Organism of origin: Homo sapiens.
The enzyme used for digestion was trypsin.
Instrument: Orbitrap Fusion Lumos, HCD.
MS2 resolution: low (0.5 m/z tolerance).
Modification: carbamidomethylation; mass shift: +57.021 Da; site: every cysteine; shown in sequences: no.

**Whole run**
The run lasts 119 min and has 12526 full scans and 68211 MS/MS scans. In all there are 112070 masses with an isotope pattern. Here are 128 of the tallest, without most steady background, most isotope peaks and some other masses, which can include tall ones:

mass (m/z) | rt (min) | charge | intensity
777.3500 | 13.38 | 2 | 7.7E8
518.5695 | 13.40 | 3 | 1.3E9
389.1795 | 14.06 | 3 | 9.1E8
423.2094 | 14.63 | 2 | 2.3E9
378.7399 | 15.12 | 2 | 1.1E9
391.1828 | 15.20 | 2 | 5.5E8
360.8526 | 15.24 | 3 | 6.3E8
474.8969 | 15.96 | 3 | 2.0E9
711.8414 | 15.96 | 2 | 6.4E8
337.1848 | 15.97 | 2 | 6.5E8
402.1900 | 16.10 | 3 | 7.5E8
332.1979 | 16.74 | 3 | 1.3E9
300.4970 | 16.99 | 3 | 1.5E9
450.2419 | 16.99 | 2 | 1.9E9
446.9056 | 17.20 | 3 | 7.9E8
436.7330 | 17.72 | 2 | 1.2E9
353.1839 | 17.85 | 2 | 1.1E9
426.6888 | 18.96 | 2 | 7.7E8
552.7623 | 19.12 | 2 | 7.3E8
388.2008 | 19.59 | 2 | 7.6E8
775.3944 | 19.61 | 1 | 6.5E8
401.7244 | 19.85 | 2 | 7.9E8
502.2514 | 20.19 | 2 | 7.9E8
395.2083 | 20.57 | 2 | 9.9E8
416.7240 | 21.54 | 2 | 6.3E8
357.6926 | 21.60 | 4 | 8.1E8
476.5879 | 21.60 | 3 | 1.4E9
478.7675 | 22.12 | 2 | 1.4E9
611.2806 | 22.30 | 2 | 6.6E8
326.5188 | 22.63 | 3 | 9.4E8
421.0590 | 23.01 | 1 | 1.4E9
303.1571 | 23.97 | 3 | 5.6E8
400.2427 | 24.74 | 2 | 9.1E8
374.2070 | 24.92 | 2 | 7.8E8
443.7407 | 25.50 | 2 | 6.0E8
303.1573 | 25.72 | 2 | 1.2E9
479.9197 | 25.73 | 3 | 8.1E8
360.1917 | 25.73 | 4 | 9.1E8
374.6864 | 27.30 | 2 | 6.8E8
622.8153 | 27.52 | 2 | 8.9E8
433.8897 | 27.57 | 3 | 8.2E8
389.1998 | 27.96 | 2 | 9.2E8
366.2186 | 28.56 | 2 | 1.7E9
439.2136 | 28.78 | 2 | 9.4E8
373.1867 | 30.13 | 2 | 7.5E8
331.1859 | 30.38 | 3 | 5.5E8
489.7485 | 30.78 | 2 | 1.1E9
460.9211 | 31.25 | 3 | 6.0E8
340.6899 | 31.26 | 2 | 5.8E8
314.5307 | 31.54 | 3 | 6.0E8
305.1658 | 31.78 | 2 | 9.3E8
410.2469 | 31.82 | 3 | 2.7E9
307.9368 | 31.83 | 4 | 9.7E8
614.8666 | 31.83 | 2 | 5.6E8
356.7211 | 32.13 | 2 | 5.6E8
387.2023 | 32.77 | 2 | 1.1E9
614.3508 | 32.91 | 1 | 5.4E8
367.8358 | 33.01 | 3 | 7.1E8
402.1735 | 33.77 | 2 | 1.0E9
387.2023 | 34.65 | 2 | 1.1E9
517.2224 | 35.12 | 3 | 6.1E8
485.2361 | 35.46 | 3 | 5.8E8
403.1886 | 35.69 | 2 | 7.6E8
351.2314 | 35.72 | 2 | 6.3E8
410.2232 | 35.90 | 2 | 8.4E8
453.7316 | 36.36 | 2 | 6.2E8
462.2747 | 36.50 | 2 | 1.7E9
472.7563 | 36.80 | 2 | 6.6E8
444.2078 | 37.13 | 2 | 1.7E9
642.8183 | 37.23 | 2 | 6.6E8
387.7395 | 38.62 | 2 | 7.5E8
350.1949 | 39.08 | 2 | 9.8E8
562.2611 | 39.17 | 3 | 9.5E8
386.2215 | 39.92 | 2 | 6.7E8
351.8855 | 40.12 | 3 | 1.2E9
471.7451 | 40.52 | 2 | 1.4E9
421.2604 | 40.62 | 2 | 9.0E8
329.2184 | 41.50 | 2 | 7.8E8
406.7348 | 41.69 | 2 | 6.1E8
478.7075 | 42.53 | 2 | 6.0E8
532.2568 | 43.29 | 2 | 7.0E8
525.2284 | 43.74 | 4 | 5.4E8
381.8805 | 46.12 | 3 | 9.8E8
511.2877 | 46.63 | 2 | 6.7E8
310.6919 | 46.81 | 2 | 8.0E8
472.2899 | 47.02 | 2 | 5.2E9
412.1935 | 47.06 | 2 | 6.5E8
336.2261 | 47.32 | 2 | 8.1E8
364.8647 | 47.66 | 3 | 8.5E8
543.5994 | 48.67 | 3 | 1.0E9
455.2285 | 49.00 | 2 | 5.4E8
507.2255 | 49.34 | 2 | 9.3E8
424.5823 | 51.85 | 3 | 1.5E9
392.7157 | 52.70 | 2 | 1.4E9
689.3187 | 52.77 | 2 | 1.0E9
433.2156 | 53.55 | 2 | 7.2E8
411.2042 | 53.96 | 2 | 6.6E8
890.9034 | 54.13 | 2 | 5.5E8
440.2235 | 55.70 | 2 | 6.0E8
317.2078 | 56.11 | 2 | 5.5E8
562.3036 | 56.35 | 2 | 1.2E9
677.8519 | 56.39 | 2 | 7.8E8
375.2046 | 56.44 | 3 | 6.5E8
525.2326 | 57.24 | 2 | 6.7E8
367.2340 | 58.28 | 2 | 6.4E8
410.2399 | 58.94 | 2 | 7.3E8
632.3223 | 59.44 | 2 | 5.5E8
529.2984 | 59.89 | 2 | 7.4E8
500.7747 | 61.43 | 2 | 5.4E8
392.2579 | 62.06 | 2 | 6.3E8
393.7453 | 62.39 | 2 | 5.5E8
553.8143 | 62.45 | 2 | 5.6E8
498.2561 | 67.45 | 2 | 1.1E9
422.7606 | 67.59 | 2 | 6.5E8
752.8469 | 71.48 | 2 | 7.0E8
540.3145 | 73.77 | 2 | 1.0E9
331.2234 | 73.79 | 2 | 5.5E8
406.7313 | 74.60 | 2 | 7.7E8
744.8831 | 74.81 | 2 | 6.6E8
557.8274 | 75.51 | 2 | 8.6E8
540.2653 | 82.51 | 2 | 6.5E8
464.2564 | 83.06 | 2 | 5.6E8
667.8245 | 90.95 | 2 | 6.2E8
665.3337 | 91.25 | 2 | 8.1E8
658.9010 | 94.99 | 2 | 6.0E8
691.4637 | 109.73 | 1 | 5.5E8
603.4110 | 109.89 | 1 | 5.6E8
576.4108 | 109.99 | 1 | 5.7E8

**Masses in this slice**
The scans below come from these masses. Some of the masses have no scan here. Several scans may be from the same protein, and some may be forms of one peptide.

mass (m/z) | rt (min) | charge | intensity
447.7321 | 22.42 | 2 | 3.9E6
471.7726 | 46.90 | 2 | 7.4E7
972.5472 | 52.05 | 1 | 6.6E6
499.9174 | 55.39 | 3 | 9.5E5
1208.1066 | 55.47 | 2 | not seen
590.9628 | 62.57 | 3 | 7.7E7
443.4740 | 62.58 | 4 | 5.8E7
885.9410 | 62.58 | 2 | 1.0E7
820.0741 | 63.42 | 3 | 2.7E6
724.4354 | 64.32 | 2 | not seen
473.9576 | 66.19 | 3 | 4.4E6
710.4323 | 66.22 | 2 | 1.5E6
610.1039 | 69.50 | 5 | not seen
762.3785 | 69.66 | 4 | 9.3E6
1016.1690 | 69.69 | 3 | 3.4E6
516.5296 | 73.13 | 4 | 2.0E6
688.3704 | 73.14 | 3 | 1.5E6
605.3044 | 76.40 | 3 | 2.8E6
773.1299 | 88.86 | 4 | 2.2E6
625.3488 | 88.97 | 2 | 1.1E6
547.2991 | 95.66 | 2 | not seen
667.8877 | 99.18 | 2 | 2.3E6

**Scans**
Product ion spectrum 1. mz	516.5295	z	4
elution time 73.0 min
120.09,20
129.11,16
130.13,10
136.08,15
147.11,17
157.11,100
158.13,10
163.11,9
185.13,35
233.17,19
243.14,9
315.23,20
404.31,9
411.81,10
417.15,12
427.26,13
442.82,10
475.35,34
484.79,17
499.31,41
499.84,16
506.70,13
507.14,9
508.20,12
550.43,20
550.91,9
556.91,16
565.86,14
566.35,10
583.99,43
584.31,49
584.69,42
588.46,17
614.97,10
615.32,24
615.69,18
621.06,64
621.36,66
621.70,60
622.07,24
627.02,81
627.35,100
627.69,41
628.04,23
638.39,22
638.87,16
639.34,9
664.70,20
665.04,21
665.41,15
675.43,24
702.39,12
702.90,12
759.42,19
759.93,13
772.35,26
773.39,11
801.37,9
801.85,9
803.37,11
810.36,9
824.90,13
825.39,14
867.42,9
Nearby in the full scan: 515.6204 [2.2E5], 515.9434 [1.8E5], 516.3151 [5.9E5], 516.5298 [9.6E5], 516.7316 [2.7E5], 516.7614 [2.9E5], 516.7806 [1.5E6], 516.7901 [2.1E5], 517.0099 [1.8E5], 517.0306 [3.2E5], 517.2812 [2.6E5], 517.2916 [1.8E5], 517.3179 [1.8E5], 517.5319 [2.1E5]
Match: ALETMNKYDLSGRPLNIK
Confidence: 0.99
Ion assignments: 129.11: y1-H2O, 136.08: immonium Y, 147.11: y1, 157.11: a2, 185.13: b2, 243.14: y2-NH3, 499.31: y9++, 556.91: y10++, 566.35: y5-H2O, 584.31: y5, 627.35: y16+++, 638.39: y11++, 702.39: y12++, 759.42: y13++, 824.90: y14++

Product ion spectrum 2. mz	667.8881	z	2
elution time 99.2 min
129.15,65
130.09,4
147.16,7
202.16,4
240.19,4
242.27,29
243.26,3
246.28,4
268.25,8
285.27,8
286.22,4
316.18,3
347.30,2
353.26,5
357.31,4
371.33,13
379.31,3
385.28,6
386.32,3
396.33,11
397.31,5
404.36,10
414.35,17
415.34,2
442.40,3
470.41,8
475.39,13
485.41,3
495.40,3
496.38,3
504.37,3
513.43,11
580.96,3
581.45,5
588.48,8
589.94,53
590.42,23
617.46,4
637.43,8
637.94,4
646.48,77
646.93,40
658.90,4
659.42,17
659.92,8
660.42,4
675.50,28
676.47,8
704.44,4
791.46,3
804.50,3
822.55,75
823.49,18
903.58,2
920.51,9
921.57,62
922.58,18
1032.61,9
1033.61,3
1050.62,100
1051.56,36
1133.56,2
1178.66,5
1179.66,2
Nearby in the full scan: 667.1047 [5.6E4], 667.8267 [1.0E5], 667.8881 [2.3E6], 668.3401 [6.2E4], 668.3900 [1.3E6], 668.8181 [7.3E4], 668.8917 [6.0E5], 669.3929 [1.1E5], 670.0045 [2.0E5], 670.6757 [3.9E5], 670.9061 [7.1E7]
Match: [+43.0058]-LKEVFSIAGTVK
Confidence: 0.80
Ion assignments: 129.15: a1, 147.16: y1, 246.28: y2, 268.25: b2-NH3, 285.27: b2, 347.30: y3, 396.33: b3-H2O, 404.36: y4, 414.35: b3, 415.34: b3 iso1, 475.39: y5, 485.41: a4, 495.40: b4-H2O, 496.38: b4-NH3, 513.43: b4, 588.48: y6, 589.94: y11++, 660.42: b5, 675.50: y7, 676.47: y7 iso1, 804.50: y8-H2O, 822.55: y8, 823.49: y8 iso1, 921.57: y9, 922.58: y9 iso1, 1032.61: y10-H2O, 1050.62: y10, 1051.56: y10 iso1

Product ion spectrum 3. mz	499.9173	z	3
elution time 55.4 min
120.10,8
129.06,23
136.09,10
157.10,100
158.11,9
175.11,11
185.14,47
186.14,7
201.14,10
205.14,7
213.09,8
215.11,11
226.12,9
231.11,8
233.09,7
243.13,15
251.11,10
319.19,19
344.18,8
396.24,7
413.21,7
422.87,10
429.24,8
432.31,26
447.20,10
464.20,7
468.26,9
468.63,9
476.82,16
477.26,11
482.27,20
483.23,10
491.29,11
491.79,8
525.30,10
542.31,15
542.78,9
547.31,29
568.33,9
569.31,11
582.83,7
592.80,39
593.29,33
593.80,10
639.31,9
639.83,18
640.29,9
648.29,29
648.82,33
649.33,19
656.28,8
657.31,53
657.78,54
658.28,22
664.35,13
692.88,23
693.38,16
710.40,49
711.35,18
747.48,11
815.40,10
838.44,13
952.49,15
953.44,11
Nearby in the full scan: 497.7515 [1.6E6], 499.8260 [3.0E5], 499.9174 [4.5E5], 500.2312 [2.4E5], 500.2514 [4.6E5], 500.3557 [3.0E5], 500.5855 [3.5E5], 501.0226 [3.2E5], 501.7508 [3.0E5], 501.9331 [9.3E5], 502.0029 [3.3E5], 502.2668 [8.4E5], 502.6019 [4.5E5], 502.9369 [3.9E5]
Match: ALETMNKYDLSGR
Confidence: 0.99
Ion assignments: 136.09: immonium Y, 157.10: a2 or y1-H2O, 175.11: y1, 185.14: b2, 215.11: y2-NH3, 319.19: y3, 432.31: y4, 542.31: y9++, 547.31: y5, 592.80: y10++, 657.78: y11++, 693.38: y6-NH3, 710.40: y6, 711.35: y6 iso1, 838.44: y7, 952.49: y8, 953.44: y8 iso1

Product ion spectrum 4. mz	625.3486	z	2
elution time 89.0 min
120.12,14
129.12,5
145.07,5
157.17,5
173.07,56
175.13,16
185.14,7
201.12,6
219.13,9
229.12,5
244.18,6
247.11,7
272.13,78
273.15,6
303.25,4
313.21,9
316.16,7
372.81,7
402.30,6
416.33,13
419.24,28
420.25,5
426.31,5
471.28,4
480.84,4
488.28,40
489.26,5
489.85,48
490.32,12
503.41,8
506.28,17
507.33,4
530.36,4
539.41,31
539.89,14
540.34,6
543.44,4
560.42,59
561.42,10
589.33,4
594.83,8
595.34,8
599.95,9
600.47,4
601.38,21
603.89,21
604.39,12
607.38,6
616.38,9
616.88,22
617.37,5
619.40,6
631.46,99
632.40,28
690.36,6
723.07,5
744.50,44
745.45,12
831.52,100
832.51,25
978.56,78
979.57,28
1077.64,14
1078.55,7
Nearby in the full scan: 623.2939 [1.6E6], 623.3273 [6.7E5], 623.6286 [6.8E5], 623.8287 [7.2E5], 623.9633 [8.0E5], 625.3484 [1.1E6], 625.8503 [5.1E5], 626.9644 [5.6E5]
Match: [+43.0058]-EVFSIAGTVKR
Confidence: 0.90
Ion assignments: 120.12: immonium F, 145.07: a1, 157.17: y1-H2O, 173.07: b1, 175.13: y1, 244.18: a2, 272.13: b2, 303.25: y2, 316.16: y6++, 372.81: y7++, 402.30: y3, 416.33: y8++, 419.24: b3, 420.25: b3 iso1, 480.84: y9-H2O++, 488.28: b4-H2O, 489.85: y9++, 503.41: y4, 506.28: b4, 507.33: b4 iso1, 539.41: y10++, 560.42: y5, 561.42: y5 iso1, 601.38: b5-H2O, 616.38: precursor-H2O++, 619.40: b5, 631.46: y6, 632.40: y6 iso1, 690.36: b6, 744.50: y7, 745.45: y7 iso1, 831.52: y8, 832.51: y8 iso1, 978.56: y9, 979.57: y9 iso1, 1077.64: y10, 1078.55: y10 iso1

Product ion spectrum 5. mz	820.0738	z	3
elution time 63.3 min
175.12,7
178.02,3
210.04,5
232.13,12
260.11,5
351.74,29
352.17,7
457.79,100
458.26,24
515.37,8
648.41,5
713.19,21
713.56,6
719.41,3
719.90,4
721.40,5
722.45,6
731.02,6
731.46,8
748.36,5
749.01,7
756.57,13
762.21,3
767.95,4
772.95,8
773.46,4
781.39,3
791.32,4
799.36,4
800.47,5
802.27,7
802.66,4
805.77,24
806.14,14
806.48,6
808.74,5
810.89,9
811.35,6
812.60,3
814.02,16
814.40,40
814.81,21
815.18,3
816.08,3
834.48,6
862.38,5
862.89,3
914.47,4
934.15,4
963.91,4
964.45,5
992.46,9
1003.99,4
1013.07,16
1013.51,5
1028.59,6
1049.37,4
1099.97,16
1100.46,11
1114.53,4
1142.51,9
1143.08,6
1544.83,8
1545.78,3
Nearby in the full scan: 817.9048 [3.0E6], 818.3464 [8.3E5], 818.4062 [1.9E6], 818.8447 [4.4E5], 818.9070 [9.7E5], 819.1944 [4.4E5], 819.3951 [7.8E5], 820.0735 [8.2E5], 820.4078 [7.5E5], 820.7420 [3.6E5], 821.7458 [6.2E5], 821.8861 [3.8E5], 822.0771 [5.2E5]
Match: [+43.0058]-YDLSGRPLNIKEDPDGENARR
Confidence: 0.35
Ion assignments: 175.12: y1, 351.74: y6++, 457.79: y8++, 515.37: y9++, 713.19: y19+++, 772.95: b13++, 799.36: y7-H2O, 814.02: y14++, 862.38: y15++, 914.47: y8, 1142.51: b20++, 1544.83: b13, 1545.78: b13 iso1

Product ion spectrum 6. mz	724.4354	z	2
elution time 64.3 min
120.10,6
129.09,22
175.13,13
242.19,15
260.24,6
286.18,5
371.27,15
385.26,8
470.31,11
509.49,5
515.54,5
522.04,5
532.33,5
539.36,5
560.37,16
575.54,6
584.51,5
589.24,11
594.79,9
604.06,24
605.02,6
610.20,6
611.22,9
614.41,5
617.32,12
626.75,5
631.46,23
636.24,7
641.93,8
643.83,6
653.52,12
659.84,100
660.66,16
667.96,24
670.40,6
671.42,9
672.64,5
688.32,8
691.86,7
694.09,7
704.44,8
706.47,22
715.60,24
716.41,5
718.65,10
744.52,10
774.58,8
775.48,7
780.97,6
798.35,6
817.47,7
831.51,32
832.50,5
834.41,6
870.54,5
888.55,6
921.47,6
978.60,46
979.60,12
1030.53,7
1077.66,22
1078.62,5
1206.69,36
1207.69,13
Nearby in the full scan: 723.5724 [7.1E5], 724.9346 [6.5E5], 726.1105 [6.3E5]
Relative to scan 4, this peptide measures about 198.17 Da heavier. Recurring here: that scan's y1, y5, y6, y7, y8, y9, y10 and y10++. Moved by the same mass: scan 4's b1 to 371.27 (b3 here), b2 to 470.31 (b4 here), b3 to 617.32 (b5 here), b4 to 704.44 (b6 here), b5 to 817.47 (b7 here).
Match: LKEVFSIAGTVKR
Confidence: 0.99
Ion assignments: 120.10: immonium F, 175.13: y1, 242.19: b2, 286.18: y2-NH3, 371.27: b3, 385.26: y3-NH3, 470.31: b4, 539.36: y10++, 560.37: y5, 604.06: y11++, 614.41: y6-NH3, 617.32: b5, 631.46: y6, 667.96: y12++, 704.44: b6, 715.60: precursor-H2O++, 744.52: y7, 817.47: b7, 831.51: y8, 832.50: y8 iso1, 870.54: b8-H2O, 888.55: b8, 978.60: y9, 979.60: y9 iso1, 1077.66: y10, 1078.62: y10 iso1, 1206.69: y11, 1207.69: y11 iso1

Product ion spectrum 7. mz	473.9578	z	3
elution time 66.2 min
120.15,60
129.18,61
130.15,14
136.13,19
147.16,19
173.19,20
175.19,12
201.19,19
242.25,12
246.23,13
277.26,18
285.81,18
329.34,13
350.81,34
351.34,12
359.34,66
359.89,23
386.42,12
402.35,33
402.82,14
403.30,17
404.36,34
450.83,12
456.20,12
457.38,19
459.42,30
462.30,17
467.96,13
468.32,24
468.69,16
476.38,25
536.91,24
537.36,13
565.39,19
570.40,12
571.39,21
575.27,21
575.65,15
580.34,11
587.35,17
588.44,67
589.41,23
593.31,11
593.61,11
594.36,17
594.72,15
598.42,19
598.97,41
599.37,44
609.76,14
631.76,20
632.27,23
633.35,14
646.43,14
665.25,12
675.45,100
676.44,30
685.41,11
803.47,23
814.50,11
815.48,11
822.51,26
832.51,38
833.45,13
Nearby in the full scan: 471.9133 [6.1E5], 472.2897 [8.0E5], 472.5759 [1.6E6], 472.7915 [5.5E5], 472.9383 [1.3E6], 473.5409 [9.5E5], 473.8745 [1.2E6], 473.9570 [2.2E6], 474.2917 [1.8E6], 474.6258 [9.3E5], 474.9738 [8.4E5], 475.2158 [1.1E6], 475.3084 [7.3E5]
Match: KLKEVFSIAGTVK
Confidence: 0.99
Ion assignments: 120.15: immonium F, 129.18: y1-H2O, 147.16: y1, 242.25: b2, 246.23: y2, 404.36: y4, 468.32: precursor-H2O+++, 537.36: b10++, 570.40: a5 or y6-H2O, 588.44: y6, 589.41: y6 iso1, 598.42: b5, 646.43: y12++, 675.45: y7, 676.44: y7 iso1, 814.50: b7-H2O, 822.51: y8, 832.51: b7, 833.45: b7 iso1

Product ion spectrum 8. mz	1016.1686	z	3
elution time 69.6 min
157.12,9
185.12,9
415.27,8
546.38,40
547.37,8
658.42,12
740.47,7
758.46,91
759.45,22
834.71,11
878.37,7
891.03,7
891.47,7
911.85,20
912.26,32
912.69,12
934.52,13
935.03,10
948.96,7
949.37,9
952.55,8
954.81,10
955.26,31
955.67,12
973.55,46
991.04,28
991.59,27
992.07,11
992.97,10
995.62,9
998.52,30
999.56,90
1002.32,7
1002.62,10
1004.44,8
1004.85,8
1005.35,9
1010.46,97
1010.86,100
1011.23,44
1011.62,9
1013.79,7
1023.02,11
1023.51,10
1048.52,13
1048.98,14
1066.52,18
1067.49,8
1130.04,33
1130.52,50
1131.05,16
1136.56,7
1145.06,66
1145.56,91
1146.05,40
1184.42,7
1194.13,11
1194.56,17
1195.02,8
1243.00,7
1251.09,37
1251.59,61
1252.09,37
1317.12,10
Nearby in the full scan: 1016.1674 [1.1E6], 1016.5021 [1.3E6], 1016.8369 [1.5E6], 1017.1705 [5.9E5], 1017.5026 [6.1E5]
Relative to scan 1, this peptide measures about 983.40 Da heavier. Shared peaks include scan 1's b2. Moved by the same mass, divided by the ion's charge: that scan's y1 to 1130.52 (y10 here), y9++ to 991.04 (y18++ here), y10++ to 1048.98 (y19++ here), y11++ to 1130.04 (y20++ here), y12++ to 1194.56 (y21++ here).
Match: ALETMNKYDLSGRPLNIKEDPDGENAR
Confidence: 0.99
Ion assignments: 157.12: a2 or y1-H2O, 185.12: b2, 415.27: b4, 546.38: y5 or b5, 758.46: y7, 759.45: y7 iso1, 834.71: y22+++ or b22+++, 878.37: y23+++, 891.03: y16++, 912.26: y24+++, 934.52: y17++ or b8-NH3, 948.96: y25-H2O+++, 955.26: y25+++, 991.04: y18++, 1002.62: y9, 1010.46: precursor-H2O+++, 1023.02: b18++, 1048.98: y19++, 1066.52: b9, 1067.49: b9 iso1, 1130.04: y20++, 1130.52: y10, 1145.56: b20++, 1194.56: y21++, 1251.09: y22++ or b22++, 1317.12: y23++

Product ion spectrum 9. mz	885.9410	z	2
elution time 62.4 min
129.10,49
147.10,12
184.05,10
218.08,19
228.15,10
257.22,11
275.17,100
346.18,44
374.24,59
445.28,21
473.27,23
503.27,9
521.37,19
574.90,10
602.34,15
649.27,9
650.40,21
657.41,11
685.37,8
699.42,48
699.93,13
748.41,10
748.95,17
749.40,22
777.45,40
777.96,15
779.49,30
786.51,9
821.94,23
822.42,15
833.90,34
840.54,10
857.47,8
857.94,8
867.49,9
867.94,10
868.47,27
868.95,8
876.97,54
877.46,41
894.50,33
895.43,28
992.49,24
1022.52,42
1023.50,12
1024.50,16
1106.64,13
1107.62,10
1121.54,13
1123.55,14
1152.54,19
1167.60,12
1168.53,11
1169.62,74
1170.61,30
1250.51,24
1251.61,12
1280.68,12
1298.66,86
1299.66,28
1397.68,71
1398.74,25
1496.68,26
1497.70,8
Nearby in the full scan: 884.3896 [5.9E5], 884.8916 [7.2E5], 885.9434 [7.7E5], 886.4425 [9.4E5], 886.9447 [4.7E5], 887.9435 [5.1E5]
Match: GCGVVEFKDEEFVKK
Confidence: 0.99
Ion assignments: 129.10: y1-H2O, 147.10: y1, 218.08: b2, 257.22: y2-H2O, 275.17: y2, 346.18: a4, 374.24: y3, 445.28: a5, 473.27: b5, 521.37: y4, 602.34: b6, 650.40: y5, 699.42: y11++ or b12++, 748.95: y12++ or b13++, 749.40: b7, 777.45: y13++, 779.49: y6, 857.47: y14++, 876.97: precursor-H2O++, 894.50: y7, 992.49: b9, 1022.52: y8, 1023.50: y8 iso1, 1121.54: b10, 1169.62: y9, 1170.61: y9 iso1, 1250.51: b11, 1251.61: b11 iso1, 1280.68: y10-H2O, 1298.66: y10, 1299.66: y10 iso1, 1397.68: y11, 1398.74: y11 iso1, 1496.68: b13, 1497.70: b13 iso1

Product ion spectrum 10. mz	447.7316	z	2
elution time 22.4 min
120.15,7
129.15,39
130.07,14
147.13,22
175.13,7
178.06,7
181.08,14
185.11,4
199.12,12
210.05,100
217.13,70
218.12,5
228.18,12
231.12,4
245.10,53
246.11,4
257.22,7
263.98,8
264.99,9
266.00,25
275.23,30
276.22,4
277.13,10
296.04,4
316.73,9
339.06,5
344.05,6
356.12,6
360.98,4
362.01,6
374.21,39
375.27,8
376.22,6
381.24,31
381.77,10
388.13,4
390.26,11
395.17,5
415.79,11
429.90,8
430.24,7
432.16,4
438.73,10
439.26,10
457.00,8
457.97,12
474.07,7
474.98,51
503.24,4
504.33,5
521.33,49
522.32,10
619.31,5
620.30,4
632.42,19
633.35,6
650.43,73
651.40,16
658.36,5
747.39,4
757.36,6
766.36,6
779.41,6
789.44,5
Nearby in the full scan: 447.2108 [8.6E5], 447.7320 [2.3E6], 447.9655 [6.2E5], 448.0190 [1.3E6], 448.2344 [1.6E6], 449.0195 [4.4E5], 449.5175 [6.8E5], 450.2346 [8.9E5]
Relative to scan 9, this peptide measures about 876.42 Da lighter. Shared peaks include scan 9's y1, y2, y4, y5 and y6. Moved by the same mass: scan 9's b10 to 245.10 (b2 here), b13 to 620.30 (b5 here).
Match: DEEFVKK
Confidence: 0.99
Ion assignments: 120.15: immonium F, 129.15: y1-H2O, 147.13: y1, 217.13: a2, 245.10: b2, 257.22: y2-H2O, 275.23: y2, 316.73: y5-H2O++, 356.12: b3-H2O, 374.21: y3 or b3, 390.26: y6++, 438.73: precursor-H2O++, 503.24: b4-H2O, 504.33: y4-NH3, 521.33: y4, 522.32: y4 iso1, 620.30: b5, 632.42: y5-H2O, 650.43: y5, 651.40: y5 iso1, 779.41: y6

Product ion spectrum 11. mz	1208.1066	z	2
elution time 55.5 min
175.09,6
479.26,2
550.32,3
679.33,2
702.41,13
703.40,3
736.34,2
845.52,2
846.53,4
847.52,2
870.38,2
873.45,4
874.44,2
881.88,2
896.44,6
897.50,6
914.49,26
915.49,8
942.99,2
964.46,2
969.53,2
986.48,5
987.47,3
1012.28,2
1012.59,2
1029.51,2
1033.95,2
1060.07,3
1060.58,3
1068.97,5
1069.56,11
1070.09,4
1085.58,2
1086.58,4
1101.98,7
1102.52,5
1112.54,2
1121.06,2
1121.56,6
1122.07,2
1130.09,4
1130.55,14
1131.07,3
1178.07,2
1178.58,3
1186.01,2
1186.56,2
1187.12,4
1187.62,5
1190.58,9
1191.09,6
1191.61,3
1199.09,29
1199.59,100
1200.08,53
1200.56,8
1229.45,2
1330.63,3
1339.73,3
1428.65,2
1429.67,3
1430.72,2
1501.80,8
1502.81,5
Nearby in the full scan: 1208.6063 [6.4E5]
Match: YDLSGRPLNIKEDPDGENARR
Confidence: 0.90
Ion assignments: 175.09: y1, 479.26: b4, 702.41: y6, 703.40: y6 iso1, 896.44: y8-H2O, 914.49: y8, 915.49: y8 iso1, 1029.51: y9, 1060.07: y19-H2O++, 1069.56: y19++, 1199.59: precursor-H2O++, 1200.08: precursor-NH3++, 1501.80: b13, 1502.81: b13 iso1

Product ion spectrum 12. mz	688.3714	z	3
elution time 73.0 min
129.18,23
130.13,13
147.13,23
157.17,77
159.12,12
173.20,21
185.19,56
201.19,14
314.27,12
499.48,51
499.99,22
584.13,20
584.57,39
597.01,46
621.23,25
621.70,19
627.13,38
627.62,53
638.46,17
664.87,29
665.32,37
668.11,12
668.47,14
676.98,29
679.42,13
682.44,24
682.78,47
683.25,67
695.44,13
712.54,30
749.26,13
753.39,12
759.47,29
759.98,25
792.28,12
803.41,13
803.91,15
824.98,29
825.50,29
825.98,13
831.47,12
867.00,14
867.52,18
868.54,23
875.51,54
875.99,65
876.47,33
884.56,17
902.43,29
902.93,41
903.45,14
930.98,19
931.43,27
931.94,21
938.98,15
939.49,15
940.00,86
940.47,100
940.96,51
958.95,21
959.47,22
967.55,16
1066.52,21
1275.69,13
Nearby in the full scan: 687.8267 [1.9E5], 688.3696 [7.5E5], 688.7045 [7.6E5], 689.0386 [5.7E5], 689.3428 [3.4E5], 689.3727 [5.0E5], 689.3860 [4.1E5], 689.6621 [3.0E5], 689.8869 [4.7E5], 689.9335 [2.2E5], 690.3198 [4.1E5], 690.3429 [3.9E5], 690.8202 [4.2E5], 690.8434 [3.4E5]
The same neutral mass as scan 1, in a different charge state and at about the same time. Shared peaks include that scan's b2, y1, y5, y9++, y11++, y13++, y14++ and y16+++.
Match: ALETMNKYDLSGRPLNIK
Confidence: 0.99
Ion assignments: 129.18: y1-H2O, 147.13: y1, 157.17: a2, 185.19: b2, 314.27: b3, 499.48: y9++, 584.57: y5, 627.13: y16+++, 638.46: y11++, 664.87: y17+++, 682.78: precursor-H2O+++, 759.47: y13++, 824.98: y14++, 867.52: y8-NH3, 875.51: y15++, 884.56: y8, 902.93: b16++, 940.47: y16++, 959.47: b17++, 1066.52: b9, 1275.69: y11

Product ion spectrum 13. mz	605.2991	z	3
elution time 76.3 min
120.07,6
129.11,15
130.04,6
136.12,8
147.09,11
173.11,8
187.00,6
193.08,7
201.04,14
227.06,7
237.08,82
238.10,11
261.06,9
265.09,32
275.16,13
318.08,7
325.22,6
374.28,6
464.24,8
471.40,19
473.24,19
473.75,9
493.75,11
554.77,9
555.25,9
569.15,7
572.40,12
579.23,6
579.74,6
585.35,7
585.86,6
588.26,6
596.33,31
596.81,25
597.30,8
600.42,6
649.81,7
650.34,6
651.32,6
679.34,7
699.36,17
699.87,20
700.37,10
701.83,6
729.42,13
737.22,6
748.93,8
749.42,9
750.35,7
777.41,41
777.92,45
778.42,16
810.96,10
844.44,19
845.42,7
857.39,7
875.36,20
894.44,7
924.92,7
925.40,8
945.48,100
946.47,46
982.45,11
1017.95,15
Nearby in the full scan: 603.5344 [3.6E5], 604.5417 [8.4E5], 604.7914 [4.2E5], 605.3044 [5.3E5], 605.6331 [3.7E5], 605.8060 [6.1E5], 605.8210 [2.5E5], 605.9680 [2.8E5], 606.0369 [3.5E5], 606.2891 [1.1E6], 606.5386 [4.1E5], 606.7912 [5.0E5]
Match: [+43.0058]-GCGVVEFKDEEFVKK
Confidence: 0.35
Ion assignments: 120.07: immonium F, 129.11: y1-H2O, 147.09: y1, 261.06: b2, 275.16: y2, 318.08: b3, 374.28: y3, 585.35: y9++, 649.81: y10++, 650.34: y5, 699.87: y11++, 748.93: y12++, 777.41: y13++, 857.39: y14++, 894.44: y7

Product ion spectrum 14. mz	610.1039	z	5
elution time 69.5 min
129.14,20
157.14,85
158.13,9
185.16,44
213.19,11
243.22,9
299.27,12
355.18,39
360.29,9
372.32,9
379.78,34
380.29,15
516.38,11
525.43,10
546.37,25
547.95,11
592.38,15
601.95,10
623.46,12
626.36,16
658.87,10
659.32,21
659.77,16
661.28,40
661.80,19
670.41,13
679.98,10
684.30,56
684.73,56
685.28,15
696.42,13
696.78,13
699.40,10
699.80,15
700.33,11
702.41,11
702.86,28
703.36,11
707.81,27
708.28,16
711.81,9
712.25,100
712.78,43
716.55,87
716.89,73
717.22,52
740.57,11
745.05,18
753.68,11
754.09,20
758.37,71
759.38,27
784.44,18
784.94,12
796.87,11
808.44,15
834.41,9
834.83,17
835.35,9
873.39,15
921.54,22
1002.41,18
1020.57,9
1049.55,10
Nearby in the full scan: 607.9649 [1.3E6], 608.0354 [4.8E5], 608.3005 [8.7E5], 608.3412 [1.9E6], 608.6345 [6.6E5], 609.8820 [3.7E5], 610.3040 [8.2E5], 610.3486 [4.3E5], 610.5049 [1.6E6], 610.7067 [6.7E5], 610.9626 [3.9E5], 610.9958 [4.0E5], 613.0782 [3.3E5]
The same neutral mass as scan 8, at another charge and at about the same time. The peaks in common include scan 8's b2, y7 and y9.
Match: ALETMNKYDLSGRPLNIKEDPDGENAR
Confidence: 0.99
Ion assignments: 157.14: a2 or y1-H2O, 185.16: b2, 360.29: y3, 379.78: y7++, 546.37: y5 or b5, 661.28: y6, 740.57: b13++, 758.37: y7, 759.38: y7 iso1, 784.44: y14++, 873.39: y8, 1002.41: y9

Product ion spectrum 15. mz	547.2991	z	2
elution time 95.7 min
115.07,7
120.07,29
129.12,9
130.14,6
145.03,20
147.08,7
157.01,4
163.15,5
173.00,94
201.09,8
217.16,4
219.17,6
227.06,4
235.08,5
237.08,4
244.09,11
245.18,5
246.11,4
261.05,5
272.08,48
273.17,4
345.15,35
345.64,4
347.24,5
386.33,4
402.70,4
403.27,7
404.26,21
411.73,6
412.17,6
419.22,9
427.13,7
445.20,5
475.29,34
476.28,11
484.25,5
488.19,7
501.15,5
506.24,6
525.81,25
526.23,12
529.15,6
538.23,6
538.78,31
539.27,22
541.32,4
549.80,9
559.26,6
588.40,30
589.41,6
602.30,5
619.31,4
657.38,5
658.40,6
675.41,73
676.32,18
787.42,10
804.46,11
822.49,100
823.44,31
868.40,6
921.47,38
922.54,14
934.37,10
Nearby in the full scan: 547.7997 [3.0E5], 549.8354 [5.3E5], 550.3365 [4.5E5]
Relative to scan 4, this peptide measures about 156.10 Da lighter. Shared peaks include that scan's b1, b2, b3, b4 and b5. Shifted by that mass: scan 4's y2 to 147.08 (y1 here), y4 to 347.24 (y3 here), y5 to 404.26 (y4 here), y6 to 475.29 (y5 here), y7 to 588.40 (y6 here).
Match: [+43.0058]-EVFSIAGTVK
Confidence: 0.90
Ion assignments: 120.07: immonium F, 129.12: y1-H2O, 145.03: a1, 147.08: y1, 173.00: b1, 244.09: a2, 272.08: b2, 347.24: y3, 386.33: y4-H2O, 404.26: y4, 411.73: y8++, 419.22: b3, 475.29: y5, 476.28: y5 iso1, 488.19: b4-H2O, 506.24: b4, 538.78: precursor-H2O++, 539.27: precursor-NH3++, 588.40: y6, 589.41: y6 iso1, 619.31: b5, 657.38: y7-H2O, 658.40: y7-NH3, 675.41: y7, 676.32: y7 iso1, 804.46: y8-H2O, 822.49: y8, 823.44: y8 iso1, 921.47: y9, 922.54: y9 iso1

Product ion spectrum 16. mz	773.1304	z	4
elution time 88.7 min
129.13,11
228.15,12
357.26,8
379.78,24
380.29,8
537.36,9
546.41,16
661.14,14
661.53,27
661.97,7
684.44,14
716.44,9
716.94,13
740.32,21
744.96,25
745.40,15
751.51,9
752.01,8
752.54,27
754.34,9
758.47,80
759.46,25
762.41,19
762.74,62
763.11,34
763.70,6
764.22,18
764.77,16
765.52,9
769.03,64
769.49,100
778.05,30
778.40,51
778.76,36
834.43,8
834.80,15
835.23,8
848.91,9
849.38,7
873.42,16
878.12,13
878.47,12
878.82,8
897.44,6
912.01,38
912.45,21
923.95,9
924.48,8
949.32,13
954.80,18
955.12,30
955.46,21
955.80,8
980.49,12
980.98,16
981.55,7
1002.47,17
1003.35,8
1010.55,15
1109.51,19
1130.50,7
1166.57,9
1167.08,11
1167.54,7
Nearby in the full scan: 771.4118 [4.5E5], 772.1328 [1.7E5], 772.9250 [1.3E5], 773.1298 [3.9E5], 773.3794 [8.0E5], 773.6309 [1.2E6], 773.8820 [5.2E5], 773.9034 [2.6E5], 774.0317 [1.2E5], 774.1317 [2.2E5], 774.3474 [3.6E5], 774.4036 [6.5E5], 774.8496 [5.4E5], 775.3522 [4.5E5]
Match: unidentified

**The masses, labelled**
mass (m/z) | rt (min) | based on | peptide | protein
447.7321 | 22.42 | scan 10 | DEEFVKK | MYEF2
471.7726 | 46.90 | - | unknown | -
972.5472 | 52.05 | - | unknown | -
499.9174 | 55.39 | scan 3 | ALETMNKYDLSGR | MYEF2
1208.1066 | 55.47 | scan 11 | YDLSGRPLNIKEDPDGENARR | MYEF2
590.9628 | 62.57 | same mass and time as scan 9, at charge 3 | GCGVVEFKDEEFVKK | MYEF2
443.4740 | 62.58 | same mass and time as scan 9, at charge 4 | GCGVVEFKDEEFVKK | MYEF2
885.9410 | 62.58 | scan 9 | GCGVVEFKDEEFVKK | MYEF2
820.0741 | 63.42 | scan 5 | [+43.0058]-YDLSGRPLNIKEDPDGENARR (only a guess) | MYEF2, if the peptide is right
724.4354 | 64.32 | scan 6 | LKEVFSIAGTVKR | MYEF2
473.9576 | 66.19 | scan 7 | KLKEVFSIAGTVK | MYEF2
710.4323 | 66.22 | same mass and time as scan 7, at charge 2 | KLKEVFSIAGTVK | MYEF2
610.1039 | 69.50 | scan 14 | ALETMNKYDLSGRPLNIKEDPDGENAR | MYEF2
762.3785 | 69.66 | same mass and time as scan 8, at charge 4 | ALETMNKYDLSGRPLNIKEDPDGENAR | MYEF2
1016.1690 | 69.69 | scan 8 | ALETMNKYDLSGRPLNIKEDPDGENAR | MYEF2
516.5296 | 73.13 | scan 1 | ALETMNKYDLSGRPLNIK | MYEF2
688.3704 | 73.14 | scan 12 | ALETMNKYDLSGRPLNIK | MYEF2
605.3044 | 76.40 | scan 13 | [+43.0058]-GCGVVEFKDEEFVKK (only a guess) | MYEF2, if the peptide is right
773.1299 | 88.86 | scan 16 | unknown | -
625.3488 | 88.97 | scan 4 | [+43.0058]-EVFSIAGTVKR | MYEF2
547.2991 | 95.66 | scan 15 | [+43.0058]-EVFSIAGTVK | MYEF2
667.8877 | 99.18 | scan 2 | [+43.0058]-LKEVFSIAGTVK (uncertain) | MYEF2, if the peptide is right

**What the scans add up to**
- Scans 1, 3, 4, 6, 7, 8, 9, 10, 11, 12, 14 and 15: 10 peptides of Myelin expression factor 2 (MYEF2, Q9P2K5). These scans cover residues 142-184 and 248-261 of its 600 residues. Scans 2, 5 and 13 may belong here too.